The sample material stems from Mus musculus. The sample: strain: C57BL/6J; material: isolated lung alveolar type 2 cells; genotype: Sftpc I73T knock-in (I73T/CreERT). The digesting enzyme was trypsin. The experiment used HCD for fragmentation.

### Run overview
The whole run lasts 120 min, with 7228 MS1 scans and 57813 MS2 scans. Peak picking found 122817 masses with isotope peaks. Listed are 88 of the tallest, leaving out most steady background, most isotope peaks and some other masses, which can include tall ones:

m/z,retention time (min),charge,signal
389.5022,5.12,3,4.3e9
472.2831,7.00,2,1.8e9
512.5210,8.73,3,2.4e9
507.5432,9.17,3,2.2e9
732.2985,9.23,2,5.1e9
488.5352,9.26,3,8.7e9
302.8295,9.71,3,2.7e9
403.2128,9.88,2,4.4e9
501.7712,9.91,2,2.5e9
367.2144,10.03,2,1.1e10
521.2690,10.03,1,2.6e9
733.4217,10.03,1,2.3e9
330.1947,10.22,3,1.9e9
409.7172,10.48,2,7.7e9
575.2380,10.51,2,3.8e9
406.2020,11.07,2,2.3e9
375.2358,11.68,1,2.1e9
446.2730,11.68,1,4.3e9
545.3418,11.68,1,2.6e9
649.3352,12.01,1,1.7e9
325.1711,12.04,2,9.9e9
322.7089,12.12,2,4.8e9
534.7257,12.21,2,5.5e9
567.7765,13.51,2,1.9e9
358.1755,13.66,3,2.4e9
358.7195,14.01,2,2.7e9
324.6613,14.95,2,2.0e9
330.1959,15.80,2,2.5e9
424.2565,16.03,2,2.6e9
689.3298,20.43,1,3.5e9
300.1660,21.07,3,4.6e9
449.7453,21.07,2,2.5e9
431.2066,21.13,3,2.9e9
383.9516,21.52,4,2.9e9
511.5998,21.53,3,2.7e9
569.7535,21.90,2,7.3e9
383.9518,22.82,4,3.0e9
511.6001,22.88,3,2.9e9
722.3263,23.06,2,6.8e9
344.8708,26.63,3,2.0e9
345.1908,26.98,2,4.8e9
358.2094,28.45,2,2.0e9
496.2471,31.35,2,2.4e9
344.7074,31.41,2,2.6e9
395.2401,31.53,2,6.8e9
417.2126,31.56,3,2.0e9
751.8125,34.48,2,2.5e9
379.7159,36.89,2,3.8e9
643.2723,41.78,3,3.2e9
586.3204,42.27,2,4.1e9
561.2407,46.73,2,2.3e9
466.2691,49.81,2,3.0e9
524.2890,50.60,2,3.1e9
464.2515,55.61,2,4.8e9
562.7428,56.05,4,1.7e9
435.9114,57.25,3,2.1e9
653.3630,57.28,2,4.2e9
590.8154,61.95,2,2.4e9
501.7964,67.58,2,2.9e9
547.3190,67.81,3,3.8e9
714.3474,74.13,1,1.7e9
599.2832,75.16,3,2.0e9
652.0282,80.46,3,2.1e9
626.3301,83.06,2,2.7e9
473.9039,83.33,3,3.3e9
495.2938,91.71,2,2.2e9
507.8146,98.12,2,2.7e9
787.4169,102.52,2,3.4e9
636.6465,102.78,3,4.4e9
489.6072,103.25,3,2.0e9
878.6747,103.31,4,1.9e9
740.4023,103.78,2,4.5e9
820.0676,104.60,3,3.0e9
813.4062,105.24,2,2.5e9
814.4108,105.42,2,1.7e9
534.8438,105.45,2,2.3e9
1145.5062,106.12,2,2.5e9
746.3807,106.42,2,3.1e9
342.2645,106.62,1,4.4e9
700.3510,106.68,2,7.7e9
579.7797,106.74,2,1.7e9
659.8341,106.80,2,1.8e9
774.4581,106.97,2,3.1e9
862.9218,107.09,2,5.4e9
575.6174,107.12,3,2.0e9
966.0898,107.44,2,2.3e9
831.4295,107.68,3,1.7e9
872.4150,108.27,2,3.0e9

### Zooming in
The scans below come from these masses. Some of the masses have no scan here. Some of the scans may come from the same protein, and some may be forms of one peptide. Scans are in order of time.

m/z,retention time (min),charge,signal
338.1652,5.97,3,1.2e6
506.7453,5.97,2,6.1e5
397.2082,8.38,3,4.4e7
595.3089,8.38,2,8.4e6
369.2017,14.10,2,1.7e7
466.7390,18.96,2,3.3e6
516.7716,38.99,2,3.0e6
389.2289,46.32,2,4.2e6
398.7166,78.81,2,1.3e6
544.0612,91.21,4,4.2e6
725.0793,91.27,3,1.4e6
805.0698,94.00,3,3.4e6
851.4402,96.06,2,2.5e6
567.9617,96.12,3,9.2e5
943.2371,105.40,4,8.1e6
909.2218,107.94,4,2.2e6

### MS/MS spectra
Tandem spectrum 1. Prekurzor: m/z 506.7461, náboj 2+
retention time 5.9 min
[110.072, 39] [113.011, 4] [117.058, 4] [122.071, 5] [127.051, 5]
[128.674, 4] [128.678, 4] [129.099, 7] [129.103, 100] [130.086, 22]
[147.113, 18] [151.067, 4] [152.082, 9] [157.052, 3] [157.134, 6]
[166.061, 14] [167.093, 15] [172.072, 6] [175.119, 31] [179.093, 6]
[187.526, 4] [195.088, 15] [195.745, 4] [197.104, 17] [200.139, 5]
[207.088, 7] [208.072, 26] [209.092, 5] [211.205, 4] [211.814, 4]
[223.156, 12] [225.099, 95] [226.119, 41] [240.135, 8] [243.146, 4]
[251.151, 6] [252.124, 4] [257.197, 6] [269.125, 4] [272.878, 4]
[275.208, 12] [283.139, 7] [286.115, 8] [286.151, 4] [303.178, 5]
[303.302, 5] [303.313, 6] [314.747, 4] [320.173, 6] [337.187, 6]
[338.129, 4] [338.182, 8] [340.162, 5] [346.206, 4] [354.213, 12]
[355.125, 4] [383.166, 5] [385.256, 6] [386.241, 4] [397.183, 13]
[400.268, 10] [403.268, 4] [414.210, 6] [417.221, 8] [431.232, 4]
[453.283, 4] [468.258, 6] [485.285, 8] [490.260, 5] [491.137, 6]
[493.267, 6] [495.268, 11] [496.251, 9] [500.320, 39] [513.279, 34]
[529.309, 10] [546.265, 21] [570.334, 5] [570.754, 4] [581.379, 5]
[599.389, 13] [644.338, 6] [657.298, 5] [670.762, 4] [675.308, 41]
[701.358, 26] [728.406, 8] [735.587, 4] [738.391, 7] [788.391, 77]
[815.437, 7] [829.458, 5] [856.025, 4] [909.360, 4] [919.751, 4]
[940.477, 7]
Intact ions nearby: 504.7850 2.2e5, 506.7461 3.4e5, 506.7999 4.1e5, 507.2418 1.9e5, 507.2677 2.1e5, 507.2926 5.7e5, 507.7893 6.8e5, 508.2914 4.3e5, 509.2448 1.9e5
Best hit: SHIEENQR
Reliability: 99%
Peak identities: 110.072 (immonium H), 175.119 (y(1)), 197.104 (a(2)), 207.088 (b(2)-H2O), 225.099 (b(2)), 286.151 (y(2)-NH3), 303.178 (y(2)), 320.173 (b(3)-H2O), 338.182 (b(3)), 417.221 (y(3)), 546.265 (y(4)), 657.298 (y(5)-H2O), 675.308 (y(5)), 788.391 (y(6))

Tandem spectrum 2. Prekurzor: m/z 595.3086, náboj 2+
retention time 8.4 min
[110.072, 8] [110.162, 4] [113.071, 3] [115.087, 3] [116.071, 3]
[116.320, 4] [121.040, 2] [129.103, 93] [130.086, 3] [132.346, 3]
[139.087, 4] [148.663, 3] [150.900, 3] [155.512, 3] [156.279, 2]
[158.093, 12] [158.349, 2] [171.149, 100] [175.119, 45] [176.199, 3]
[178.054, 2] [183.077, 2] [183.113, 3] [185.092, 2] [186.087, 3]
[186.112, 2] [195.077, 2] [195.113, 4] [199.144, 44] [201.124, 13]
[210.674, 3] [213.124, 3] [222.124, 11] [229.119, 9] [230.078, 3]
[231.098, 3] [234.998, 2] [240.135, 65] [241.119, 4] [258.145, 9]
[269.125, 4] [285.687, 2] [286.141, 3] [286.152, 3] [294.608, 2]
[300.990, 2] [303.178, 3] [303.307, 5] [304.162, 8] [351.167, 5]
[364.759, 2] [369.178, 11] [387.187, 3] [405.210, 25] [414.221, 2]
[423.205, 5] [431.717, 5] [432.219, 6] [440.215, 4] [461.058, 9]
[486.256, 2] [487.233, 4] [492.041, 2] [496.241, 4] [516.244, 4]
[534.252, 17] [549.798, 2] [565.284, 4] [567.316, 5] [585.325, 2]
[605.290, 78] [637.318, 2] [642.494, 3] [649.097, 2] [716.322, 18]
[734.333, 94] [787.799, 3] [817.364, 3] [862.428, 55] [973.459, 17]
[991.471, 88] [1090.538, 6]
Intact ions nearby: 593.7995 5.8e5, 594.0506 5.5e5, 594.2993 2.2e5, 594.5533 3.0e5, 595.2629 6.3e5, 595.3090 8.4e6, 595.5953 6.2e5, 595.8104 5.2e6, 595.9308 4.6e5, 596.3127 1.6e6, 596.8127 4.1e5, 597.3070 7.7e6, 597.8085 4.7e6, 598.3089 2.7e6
Best hit: VVEKEAETER
Reliability: 99%
Peak identities: 158.093 (y(1)-NH3), 171.149 (a(2)), 175.119 (y(1)), 199.144 (b(2)), 201.124 (int(VE-CO)), 229.119 (int(VE)), 231.098 (int(ET)), 240.135 (int(EK-H2O)), 258.145 (int(EK)), 286.152 (y(2)-H2O), 304.162 (y(2)), 369.178 (int(EKE-H2O)), 387.187 (int(EKE)), 405.210 (y(3)), 423.205 (y(7)-NH3(2+)), 431.717 (y(7)(2+)), 486.256 (int(VEKE)), 487.233 (y(8)-H2O(2+)), 496.241 (y(8)(2+)), 516.244 (y(4)-H2O), 534.252 (y(4)), 567.316 (b(5)-H2O), 585.325 (b(5)), 605.290 (y(5)), 716.322 (y(6)-H2O), 734.333 (y(6)), 862.428 (y(7)), 973.459 (y(8)-H2O), 991.471 (y(8)), 1090.538 (y(9))

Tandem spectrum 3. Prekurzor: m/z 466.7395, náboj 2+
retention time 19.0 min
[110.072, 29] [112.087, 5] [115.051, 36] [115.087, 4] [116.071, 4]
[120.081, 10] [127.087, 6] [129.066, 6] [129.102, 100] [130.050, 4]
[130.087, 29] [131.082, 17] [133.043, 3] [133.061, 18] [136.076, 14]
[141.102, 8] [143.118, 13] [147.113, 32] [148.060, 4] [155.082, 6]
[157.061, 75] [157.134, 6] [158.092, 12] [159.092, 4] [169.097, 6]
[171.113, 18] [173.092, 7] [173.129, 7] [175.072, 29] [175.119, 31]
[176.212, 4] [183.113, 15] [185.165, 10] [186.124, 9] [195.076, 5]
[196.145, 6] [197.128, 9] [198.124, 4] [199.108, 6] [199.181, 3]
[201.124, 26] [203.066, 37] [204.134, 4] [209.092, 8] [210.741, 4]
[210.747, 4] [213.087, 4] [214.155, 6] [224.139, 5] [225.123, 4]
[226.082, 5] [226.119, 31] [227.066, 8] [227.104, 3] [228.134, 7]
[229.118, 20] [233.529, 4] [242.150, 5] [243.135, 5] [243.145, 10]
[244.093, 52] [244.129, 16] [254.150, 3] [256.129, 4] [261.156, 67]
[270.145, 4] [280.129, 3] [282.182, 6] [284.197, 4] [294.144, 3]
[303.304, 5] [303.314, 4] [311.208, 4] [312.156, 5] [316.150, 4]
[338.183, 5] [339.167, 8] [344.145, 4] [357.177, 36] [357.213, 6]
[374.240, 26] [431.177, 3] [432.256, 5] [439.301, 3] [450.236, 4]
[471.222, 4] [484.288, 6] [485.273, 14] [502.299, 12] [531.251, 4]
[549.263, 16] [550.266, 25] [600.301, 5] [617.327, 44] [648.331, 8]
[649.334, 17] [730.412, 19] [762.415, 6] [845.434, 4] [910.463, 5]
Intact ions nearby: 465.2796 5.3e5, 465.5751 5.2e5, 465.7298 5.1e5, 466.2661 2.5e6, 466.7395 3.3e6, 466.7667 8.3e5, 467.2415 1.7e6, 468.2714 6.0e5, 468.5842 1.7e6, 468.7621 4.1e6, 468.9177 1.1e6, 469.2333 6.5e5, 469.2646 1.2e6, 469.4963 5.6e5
Best hit: SDIDQINK
Reliability: 99%
Peak identities: 129.102 (y(1)-H2O), 130.087 (y(1)-NH3), 147.113 (y(1)), 175.072 (a(2)), 203.066 (b(2)), 243.145 (y(2)-H2O), 244.129 (y(2)-NH3), 261.156 (y(2)), 316.150 (b(3)), 344.145 (int(DID)), 357.177 (int(IDQ)), 357.213 (y(3)-NH3), 374.240 (y(3)), 431.177 (b(4)), 471.222 (int(DQIN)), 484.288 (y(4)-H2O), 485.273 (y(4)-NH3), 502.299 (y(4)), 600.301 (y(5)-NH3), 617.327 (y(5)), 730.412 (y(6)), 845.434 (y(7))

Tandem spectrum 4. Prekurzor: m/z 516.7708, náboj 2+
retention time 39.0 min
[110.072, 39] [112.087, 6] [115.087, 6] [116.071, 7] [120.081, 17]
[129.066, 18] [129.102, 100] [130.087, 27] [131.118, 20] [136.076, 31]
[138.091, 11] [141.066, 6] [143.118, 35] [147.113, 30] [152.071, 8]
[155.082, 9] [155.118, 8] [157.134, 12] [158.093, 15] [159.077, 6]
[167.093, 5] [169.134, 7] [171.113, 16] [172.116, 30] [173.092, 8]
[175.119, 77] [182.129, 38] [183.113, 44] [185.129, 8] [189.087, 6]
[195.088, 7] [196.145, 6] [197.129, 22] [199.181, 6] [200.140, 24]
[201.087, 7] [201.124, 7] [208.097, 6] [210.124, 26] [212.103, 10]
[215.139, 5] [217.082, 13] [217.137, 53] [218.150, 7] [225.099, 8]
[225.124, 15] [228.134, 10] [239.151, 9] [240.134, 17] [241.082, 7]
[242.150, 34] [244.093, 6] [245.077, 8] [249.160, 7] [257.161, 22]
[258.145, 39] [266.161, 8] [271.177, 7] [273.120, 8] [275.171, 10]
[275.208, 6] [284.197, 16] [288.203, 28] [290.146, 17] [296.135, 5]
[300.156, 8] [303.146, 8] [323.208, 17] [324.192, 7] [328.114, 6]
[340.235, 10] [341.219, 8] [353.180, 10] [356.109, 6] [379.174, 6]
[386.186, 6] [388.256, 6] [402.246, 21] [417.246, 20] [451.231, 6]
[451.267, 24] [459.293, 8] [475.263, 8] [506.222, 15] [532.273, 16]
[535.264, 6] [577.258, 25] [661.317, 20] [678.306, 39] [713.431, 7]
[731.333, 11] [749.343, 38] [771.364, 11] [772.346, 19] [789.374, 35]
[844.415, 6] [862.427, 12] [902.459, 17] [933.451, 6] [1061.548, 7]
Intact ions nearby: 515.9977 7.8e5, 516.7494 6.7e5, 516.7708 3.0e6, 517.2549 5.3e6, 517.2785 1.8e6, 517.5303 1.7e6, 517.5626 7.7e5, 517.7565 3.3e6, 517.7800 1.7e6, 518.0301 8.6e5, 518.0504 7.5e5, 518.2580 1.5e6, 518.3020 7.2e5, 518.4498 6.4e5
Best hit: GLLATASEDR
Reliability: 99%
Peak identities: 112.087 (immonium R-NH3), 143.118 (a(2)), 158.093 (y(1)-NH3), 171.113 (b(2)), 175.119 (y(1)), 273.120 (y(2)-NH3), 284.197 (b(3)), 290.146 (y(2)), 506.222 (y(4)), 577.258 (y(5)), 678.306 (y(6)), 731.333 (y(7)-H2O), 749.343 (y(7)), 844.415 (y(8)-H2O), 862.427 (y(8))
Likely interfering peptide: MLQEDELR (2+), giving 288.203 (y(2)), 417.246 (y(3)), 532.273 (y(4)), 661.317 (y(5)), 789.374 (y(6)), 902.459 (y(7))

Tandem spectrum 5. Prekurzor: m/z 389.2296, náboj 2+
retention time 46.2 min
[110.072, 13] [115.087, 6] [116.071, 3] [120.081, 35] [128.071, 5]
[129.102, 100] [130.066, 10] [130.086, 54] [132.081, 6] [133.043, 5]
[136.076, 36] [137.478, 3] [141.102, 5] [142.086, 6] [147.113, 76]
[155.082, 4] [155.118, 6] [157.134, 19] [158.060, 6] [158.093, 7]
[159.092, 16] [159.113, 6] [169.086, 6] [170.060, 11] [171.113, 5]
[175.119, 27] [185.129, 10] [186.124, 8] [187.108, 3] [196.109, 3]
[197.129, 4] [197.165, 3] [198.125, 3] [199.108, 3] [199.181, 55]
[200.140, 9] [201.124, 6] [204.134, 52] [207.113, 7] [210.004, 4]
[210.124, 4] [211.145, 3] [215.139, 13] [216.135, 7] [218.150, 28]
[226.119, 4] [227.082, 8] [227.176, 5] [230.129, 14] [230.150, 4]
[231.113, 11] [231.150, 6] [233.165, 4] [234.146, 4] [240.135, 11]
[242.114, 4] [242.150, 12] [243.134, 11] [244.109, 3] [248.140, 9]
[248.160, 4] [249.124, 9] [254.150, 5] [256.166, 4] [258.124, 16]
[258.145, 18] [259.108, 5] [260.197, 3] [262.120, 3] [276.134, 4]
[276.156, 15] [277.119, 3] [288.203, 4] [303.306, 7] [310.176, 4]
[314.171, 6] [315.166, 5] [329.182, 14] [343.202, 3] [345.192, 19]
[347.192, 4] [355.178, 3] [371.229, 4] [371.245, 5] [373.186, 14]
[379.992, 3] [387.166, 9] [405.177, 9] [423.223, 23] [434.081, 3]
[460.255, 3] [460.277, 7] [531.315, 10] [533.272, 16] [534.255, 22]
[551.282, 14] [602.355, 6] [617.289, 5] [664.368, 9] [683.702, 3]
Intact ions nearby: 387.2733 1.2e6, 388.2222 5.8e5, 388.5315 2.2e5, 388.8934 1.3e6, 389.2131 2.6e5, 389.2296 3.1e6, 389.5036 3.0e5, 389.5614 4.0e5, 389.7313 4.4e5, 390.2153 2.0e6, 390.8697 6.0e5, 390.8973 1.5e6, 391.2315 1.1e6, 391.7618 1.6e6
Best hit: unassigned

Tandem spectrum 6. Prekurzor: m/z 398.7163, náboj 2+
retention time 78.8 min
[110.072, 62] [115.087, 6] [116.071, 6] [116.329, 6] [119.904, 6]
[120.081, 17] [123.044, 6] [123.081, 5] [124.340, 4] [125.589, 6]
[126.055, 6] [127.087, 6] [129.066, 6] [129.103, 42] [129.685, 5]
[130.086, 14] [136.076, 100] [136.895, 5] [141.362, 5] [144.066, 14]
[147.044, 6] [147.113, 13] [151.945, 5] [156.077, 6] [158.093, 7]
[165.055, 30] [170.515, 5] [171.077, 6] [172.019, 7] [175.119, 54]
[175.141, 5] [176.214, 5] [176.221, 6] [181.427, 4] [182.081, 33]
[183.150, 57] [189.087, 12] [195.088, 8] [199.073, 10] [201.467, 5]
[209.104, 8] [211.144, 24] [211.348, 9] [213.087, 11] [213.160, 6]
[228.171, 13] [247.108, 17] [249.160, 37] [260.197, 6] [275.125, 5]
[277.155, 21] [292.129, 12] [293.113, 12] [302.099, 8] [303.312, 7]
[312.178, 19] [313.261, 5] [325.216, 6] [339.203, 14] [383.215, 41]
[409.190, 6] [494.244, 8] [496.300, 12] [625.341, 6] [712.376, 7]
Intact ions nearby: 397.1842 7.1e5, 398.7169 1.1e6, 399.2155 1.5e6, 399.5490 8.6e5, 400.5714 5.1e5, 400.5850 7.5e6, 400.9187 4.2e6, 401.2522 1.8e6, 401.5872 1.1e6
Best hit: none found

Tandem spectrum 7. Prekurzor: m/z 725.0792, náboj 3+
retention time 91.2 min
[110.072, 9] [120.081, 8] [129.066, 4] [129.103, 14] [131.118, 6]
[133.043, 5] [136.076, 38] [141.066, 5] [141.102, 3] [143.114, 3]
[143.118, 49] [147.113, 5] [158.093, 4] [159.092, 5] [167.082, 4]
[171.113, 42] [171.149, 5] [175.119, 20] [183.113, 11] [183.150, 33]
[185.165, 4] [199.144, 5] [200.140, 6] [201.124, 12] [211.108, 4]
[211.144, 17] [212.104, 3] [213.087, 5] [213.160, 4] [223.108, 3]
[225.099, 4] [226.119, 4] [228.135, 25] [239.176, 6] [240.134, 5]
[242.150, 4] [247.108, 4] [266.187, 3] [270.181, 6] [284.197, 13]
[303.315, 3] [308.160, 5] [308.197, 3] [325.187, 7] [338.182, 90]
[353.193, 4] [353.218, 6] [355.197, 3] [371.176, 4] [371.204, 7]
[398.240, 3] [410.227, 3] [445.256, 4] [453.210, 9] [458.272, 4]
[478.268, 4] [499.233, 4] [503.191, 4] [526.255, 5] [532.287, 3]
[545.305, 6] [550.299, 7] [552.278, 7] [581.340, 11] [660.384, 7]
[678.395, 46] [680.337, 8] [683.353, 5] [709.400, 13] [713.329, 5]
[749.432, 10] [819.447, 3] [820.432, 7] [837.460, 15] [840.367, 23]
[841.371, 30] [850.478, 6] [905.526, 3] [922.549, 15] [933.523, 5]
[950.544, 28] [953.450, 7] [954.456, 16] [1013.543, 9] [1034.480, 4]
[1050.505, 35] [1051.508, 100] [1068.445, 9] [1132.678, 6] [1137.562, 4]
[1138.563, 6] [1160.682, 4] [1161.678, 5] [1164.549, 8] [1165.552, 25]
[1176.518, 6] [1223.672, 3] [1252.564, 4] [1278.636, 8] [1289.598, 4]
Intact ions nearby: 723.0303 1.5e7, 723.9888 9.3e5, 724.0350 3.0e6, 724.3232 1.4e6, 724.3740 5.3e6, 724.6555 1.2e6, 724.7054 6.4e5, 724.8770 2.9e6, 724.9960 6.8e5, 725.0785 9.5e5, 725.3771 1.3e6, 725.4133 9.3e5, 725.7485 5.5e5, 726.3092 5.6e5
Best hit: QLVRPDQLPIYTAPPLHSK
Reliability: 99%
Peak identities: 110.072 (immonium H), 129.103 (y(1)-H2O), 136.076 (immonium Y), 147.113 (y(1)), 242.150 (b(2)), 308.197 (int(PPL)), 353.193 (y(3)-H2O), 371.204 (y(3)), 410.227 (b(7)-H2O(2+)), 445.256 (int(PPLH)), 532.287 (int(PPLHS)), 581.340 (y(5)), 660.384 (y(6)-H2O), 678.395 (y(6)), 709.400 (b(6)), 749.432 (y(7)), 819.447 (b(7)-H2O), 820.432 (b(7)-NH3), 837.460 (b(7)), 850.478 (y(8)), 922.549 (a(8)), 933.523 (b(8)-NH3), 950.544 (b(8)), 1013.543 (y(9)), 1132.678 (a(10)), 1160.682 (b(10)), 1161.678 (b(10) iso1), 1223.672 (y(11))
Likely interfering peptide: AVLNPLC(cam)QVDYR (2+), giving 171.113 (b(2)), 175.119 (y(1)), 284.197 (b(3)), 338.182 (y(2)), 398.240 (b(4)), 453.210 (y(3)), 552.278 (y(4)), 680.337 (y(5)), 840.367 (y(6)), 953.450 (y(7)), 1050.505 (y(8)), 1164.549 (y(9))

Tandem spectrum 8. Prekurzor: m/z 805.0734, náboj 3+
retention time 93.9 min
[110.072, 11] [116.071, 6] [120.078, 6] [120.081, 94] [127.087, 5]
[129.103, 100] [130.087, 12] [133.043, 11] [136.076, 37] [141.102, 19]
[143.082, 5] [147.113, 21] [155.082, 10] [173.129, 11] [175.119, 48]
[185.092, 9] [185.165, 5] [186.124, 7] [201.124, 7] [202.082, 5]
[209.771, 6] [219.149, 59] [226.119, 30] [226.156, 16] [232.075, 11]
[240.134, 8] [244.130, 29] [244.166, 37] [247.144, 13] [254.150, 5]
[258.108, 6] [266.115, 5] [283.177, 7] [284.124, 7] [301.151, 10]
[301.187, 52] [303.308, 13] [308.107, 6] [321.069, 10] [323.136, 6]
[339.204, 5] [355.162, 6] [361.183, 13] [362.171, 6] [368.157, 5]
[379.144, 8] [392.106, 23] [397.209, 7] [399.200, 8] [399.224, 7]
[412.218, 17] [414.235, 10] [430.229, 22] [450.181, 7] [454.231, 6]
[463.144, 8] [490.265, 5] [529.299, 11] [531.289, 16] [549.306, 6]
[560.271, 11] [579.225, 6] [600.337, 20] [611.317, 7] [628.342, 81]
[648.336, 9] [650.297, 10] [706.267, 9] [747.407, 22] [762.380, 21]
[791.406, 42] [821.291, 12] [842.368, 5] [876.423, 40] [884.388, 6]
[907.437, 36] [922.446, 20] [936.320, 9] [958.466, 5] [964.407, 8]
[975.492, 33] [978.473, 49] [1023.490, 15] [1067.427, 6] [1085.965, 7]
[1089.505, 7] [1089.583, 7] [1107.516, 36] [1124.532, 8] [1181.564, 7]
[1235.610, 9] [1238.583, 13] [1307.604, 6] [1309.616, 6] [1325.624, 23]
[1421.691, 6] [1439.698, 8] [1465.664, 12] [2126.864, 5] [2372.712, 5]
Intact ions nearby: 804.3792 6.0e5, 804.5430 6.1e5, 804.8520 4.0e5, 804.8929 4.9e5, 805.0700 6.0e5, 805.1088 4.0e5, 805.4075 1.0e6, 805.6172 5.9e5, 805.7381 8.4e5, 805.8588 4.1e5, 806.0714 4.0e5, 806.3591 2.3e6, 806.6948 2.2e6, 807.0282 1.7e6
Best hit: (cam)-KDLYANNVLSGGTTMYPGIADR
Reliability: 30%
Competing matches: K(cam)DLYANNVLSGGTTMYPGIADR 10%
Peak identities, taking the likeliest candidate: 136.076 (immonium Y), 175.119 (y(1)), 186.124 (b(1)), 202.082 (int(SGG)), 284.124 (b(2)-NH3), 301.151 (b(2)), 339.204 (int(PGIA)), 361.183 (y(3)), 397.209 (b(3)-NH3), 399.200 (int(ANNV)), 414.235 (b(3)), 454.231 (int(PGIAD)), 531.289 (y(5)), 560.271 (b(4)-NH3), 611.317 (y(6)-NH3), 628.342 (y(6)), 648.336 (b(5)), 762.380 (b(6)), 791.406 (y(7)), 876.423 (b(7)), 922.446 (y(8)), 958.466 (b(8)-NH3), 975.492 (b(8)), 1023.490 (y(9)), 1107.516 (y(10)-NH3), 1124.532 (y(10)), 1181.564 (y(11)), 1238.583 (y(12)), 1307.604 (y(13)-H2O), 1325.624 (y(13))

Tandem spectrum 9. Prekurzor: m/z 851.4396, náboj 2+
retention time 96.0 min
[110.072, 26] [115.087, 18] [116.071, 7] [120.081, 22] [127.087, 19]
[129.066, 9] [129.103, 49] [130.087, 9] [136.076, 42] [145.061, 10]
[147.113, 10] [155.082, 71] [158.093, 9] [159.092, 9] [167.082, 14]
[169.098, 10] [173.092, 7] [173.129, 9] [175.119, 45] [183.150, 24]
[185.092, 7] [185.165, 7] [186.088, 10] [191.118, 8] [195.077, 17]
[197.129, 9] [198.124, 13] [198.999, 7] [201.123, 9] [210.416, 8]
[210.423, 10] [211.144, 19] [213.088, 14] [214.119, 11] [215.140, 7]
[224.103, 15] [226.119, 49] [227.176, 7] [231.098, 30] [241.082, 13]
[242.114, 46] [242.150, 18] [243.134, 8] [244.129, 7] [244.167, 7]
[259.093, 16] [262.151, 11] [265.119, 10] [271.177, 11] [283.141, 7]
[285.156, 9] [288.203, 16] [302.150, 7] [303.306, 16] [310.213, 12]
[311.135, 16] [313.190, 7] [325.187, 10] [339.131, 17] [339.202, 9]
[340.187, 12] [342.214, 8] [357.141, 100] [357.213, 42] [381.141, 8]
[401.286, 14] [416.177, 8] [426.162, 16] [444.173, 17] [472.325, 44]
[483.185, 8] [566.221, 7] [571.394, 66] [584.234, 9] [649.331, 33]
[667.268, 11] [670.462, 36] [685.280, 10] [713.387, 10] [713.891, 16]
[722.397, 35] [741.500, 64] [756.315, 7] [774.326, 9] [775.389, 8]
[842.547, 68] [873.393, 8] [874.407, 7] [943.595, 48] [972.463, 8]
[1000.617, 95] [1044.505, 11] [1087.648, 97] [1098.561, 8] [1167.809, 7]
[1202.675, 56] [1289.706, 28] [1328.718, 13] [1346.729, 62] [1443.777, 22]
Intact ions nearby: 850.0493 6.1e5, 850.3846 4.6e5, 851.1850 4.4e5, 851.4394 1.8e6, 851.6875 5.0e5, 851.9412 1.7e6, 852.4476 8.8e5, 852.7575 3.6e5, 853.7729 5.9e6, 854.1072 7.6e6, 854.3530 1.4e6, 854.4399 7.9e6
Best hit: EEPGSDSGTTAVVALIR
Reliability: 99%
Peak identities: 127.087 (int(PG-CO)), 145.061 (int(GS)), 155.082 (int(PG)), 158.093 (y(1)-NH3), 173.092 (int(TA)), 175.119 (y(1)), 224.103 (int(PGS-H2O)), 227.176 (int(LI)), 231.098 (a(2)), 241.082 (b(2)-H2O), 242.114 (int(PGS)), 259.093 (b(2)), 271.177 (y(2)-NH3), 288.203 (y(2)), 357.141 (int(PGSD)), 401.286 (y(3)), 444.173 (int(PGSDS)), 472.325 (y(4)), 571.394 (y(5)), 670.462 (y(6)), 713.387 (y(15)-H2O(2+)), 713.891 (y(15)-H2O(2+) iso1), 722.397 (y(15)(2+)), 741.500 (y(7)), 842.547 (y(8)), 943.595 (y(9)), 1000.617 (y(10)), 1087.648 (y(11)), 1202.675 (y(12)), 1289.706 (y(13)), 1328.718 (y(14)-H2O), 1346.729 (y(14)), 1443.777 (y(15))

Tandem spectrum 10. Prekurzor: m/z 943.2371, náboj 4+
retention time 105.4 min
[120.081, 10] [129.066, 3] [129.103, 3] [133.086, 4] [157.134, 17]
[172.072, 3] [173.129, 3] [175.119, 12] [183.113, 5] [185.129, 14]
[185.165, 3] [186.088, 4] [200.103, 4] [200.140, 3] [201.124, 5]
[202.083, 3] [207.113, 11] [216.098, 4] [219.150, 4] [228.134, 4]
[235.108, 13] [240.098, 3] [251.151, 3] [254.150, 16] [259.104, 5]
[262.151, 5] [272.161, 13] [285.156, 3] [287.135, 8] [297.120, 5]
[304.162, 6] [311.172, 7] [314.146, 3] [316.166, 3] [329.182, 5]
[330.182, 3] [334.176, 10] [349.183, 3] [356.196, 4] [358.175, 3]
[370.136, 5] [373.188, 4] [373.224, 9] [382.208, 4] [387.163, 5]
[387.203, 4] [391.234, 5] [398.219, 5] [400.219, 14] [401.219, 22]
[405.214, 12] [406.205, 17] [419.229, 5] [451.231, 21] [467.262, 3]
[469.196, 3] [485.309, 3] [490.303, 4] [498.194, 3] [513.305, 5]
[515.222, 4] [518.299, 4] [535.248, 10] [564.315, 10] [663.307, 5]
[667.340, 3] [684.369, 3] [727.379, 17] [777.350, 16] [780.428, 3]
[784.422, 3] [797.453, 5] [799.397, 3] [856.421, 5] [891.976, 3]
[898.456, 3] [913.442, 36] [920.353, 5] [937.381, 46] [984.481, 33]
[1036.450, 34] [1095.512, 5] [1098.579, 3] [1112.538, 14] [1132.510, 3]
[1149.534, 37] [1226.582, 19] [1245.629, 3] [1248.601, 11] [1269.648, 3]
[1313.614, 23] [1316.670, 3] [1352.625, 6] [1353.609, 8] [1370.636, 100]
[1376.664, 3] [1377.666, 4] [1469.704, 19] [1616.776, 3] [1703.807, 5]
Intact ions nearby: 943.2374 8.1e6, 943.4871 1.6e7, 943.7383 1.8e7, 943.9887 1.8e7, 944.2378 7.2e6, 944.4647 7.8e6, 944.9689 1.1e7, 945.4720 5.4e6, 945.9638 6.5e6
Best hit: LSQALGNITVVQKGEQDLISNGQQVLVC(cam)NQEGSSR
Reliability: 99%
Peak identities: 173.129 (a(2)), 175.119 (y(1)), 183.113 (b(2)-H2O), 201.124 (b(2)), 259.104 (int(SNG)), 262.151 (y(2)), 285.156 (int(LGN)), 287.135 (int(SQA)), 311.172 (b(3)-H2O), 314.146 (int(GQQ)), 329.182 (b(3)), 349.183 (y(3)), 356.196 (int(QQV)), 373.188 (int(LVC(cam))), 382.208 (b(4)-H2O), 387.163 (int(SNGQ)), 400.219 (b(4)), 406.205 (y(4)), 469.196 (y(8)(2+)), 485.309 (a(5)), 513.305 (b(5)), 535.248 (y(5)), 663.307 (y(6)), 667.340 (b(7)-NH3), 684.369 (b(7)), 777.350 (y(7)), 780.428 (b(8)-NH3), 797.453 (b(8)), 920.353 (y(8)-NH3), 937.381 (y(8)), 1036.450 (y(9)), 1132.510 (y(10)-NH3), 1149.534 (y(10)), 1248.601 (y(11)), 1376.664 (y(12)), 1377.666 (y(12) iso1)

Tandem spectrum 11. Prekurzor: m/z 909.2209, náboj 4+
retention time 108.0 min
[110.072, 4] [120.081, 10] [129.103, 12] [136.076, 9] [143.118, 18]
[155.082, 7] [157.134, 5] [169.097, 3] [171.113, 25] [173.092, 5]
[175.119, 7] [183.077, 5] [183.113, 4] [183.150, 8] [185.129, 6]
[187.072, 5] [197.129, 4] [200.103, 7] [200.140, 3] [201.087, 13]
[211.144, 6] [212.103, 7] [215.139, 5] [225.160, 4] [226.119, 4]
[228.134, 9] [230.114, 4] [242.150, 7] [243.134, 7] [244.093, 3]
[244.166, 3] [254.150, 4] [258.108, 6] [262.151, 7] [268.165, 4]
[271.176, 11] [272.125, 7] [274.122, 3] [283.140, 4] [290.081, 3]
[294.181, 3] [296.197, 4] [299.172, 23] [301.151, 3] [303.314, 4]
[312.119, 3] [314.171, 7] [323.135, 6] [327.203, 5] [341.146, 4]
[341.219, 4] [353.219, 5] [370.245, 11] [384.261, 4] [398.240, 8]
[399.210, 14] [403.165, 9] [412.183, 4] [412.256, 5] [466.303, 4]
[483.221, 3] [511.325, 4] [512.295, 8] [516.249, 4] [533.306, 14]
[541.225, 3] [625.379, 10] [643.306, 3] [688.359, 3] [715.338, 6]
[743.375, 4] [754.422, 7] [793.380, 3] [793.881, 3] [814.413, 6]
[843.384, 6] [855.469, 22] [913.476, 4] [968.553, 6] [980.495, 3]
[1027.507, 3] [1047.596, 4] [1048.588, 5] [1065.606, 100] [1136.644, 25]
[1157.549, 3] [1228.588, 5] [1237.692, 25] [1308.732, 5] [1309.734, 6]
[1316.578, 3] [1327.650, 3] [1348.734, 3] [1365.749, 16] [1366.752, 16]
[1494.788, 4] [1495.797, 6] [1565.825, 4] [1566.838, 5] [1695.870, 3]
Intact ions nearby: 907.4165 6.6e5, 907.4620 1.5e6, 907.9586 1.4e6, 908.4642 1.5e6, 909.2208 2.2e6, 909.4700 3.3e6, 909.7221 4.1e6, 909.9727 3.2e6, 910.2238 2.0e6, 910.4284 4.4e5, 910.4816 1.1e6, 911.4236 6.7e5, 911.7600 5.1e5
Best hit: VAAGVLC(cam)ELAQDKEAAEAIEAEGATAPLTELLHSR
Reliability: 99%
Peak identities: 110.072 (immonium H), 143.118 (a(2)), 155.082 (int(AT-H2O)), 157.134 (int(LA-CO)), 169.097 (int(AP)), 171.113 (b(2)), 173.092 (int(AT)), 175.119 (y(1)), 183.077 (int(EA-H2O)), 183.150 (int(PL-CO)), 185.129 (int(LA)), 187.072 (int(EG)), 197.129 (int(LT-H2O)), 200.103 (int(AQ)), 201.087 (int(EA)), 211.144 (int(PL)), 212.103 (int(GAT-H2O)), 215.139 (int(LT)), 228.134 (int(AGV)), 230.114 (int(GAT)), 242.150 (b(3)), 243.134 (int(EL)), 244.093 (int(QD)), 258.108 (int(AEG)), 262.151 (y(2)), 271.176 (a(4)), 272.125 (int(EAA)), 274.122 (int(LC(cam))), 290.081 (int(C(cam)E)), 299.172 (b(4)), 301.151 (int(GATA)), 314.171 (int(ELA)), 341.219 (int(AGVL)), 370.245 (a(5)), 398.240 (b(5)), 399.210 (y(3)), 403.165 (int(LC(cam)E)), 511.325 (b(6)), 512.295 (y(4)), 516.249 (int(LC(cam)EL)), 533.306 (y(9)(2+)), 625.379 (y(5)), 754.422 (y(6)), 855.469 (y(7)), 913.476 (b(9)), 968.553 (y(8)), 1047.596 (y(9)-H2O), 1048.588 (y(9)-NH3), 1065.606 (y(9)), 1136.644 (y(10)), 1237.692 (y(11)), 1308.732 (y(12)), 1309.734 (y(12) iso1), 1348.734 (y(13)-NH3), 1365.749 (y(13)), 1366.752 (y(13) iso1), 1494.788 (y(14)), 1495.797 (y(14) iso1), 1565.825 (y(15)), 1566.838 (y(15) iso1)

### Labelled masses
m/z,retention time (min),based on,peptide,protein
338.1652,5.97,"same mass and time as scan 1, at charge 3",SHIEENQR,Rmdn3
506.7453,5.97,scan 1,SHIEENQR,Rmdn3
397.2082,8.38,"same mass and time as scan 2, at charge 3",VVEKEAETER,Erlin2 (or a close relative)
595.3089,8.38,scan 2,VVEKEAETER,Erlin2 (or a close relative)
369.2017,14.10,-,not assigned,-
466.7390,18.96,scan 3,SDIDQINK,Cdk11b
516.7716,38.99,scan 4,GLLATASEDR,Wdr6
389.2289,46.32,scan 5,not assigned,-
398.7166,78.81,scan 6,not assigned,-
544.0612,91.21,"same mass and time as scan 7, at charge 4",QLVRPDQLPIYTAPPLHSK,Apool
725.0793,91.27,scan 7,QLVRPDQLPIYTAPPLHSK,Apool
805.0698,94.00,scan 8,(cam)-KDLYANNVLSGGTTMYPGIADR (only a guess),"Actc1 (or a close relative), if the peptide is right"
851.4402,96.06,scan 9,EEPGSDSGTTAVVALIR,Ppm1g
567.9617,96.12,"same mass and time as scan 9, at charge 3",EEPGSDSGTTAVVALIR,Ppm1g
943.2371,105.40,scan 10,LSQALGNITVVQKGEQDLISNGQQVLVC(cam)NQEGSSR,Naxd
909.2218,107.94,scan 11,VAAGVLC(cam)ELAQDKEAAEAIEAEGATAPLTELLHSR,Ctnnb1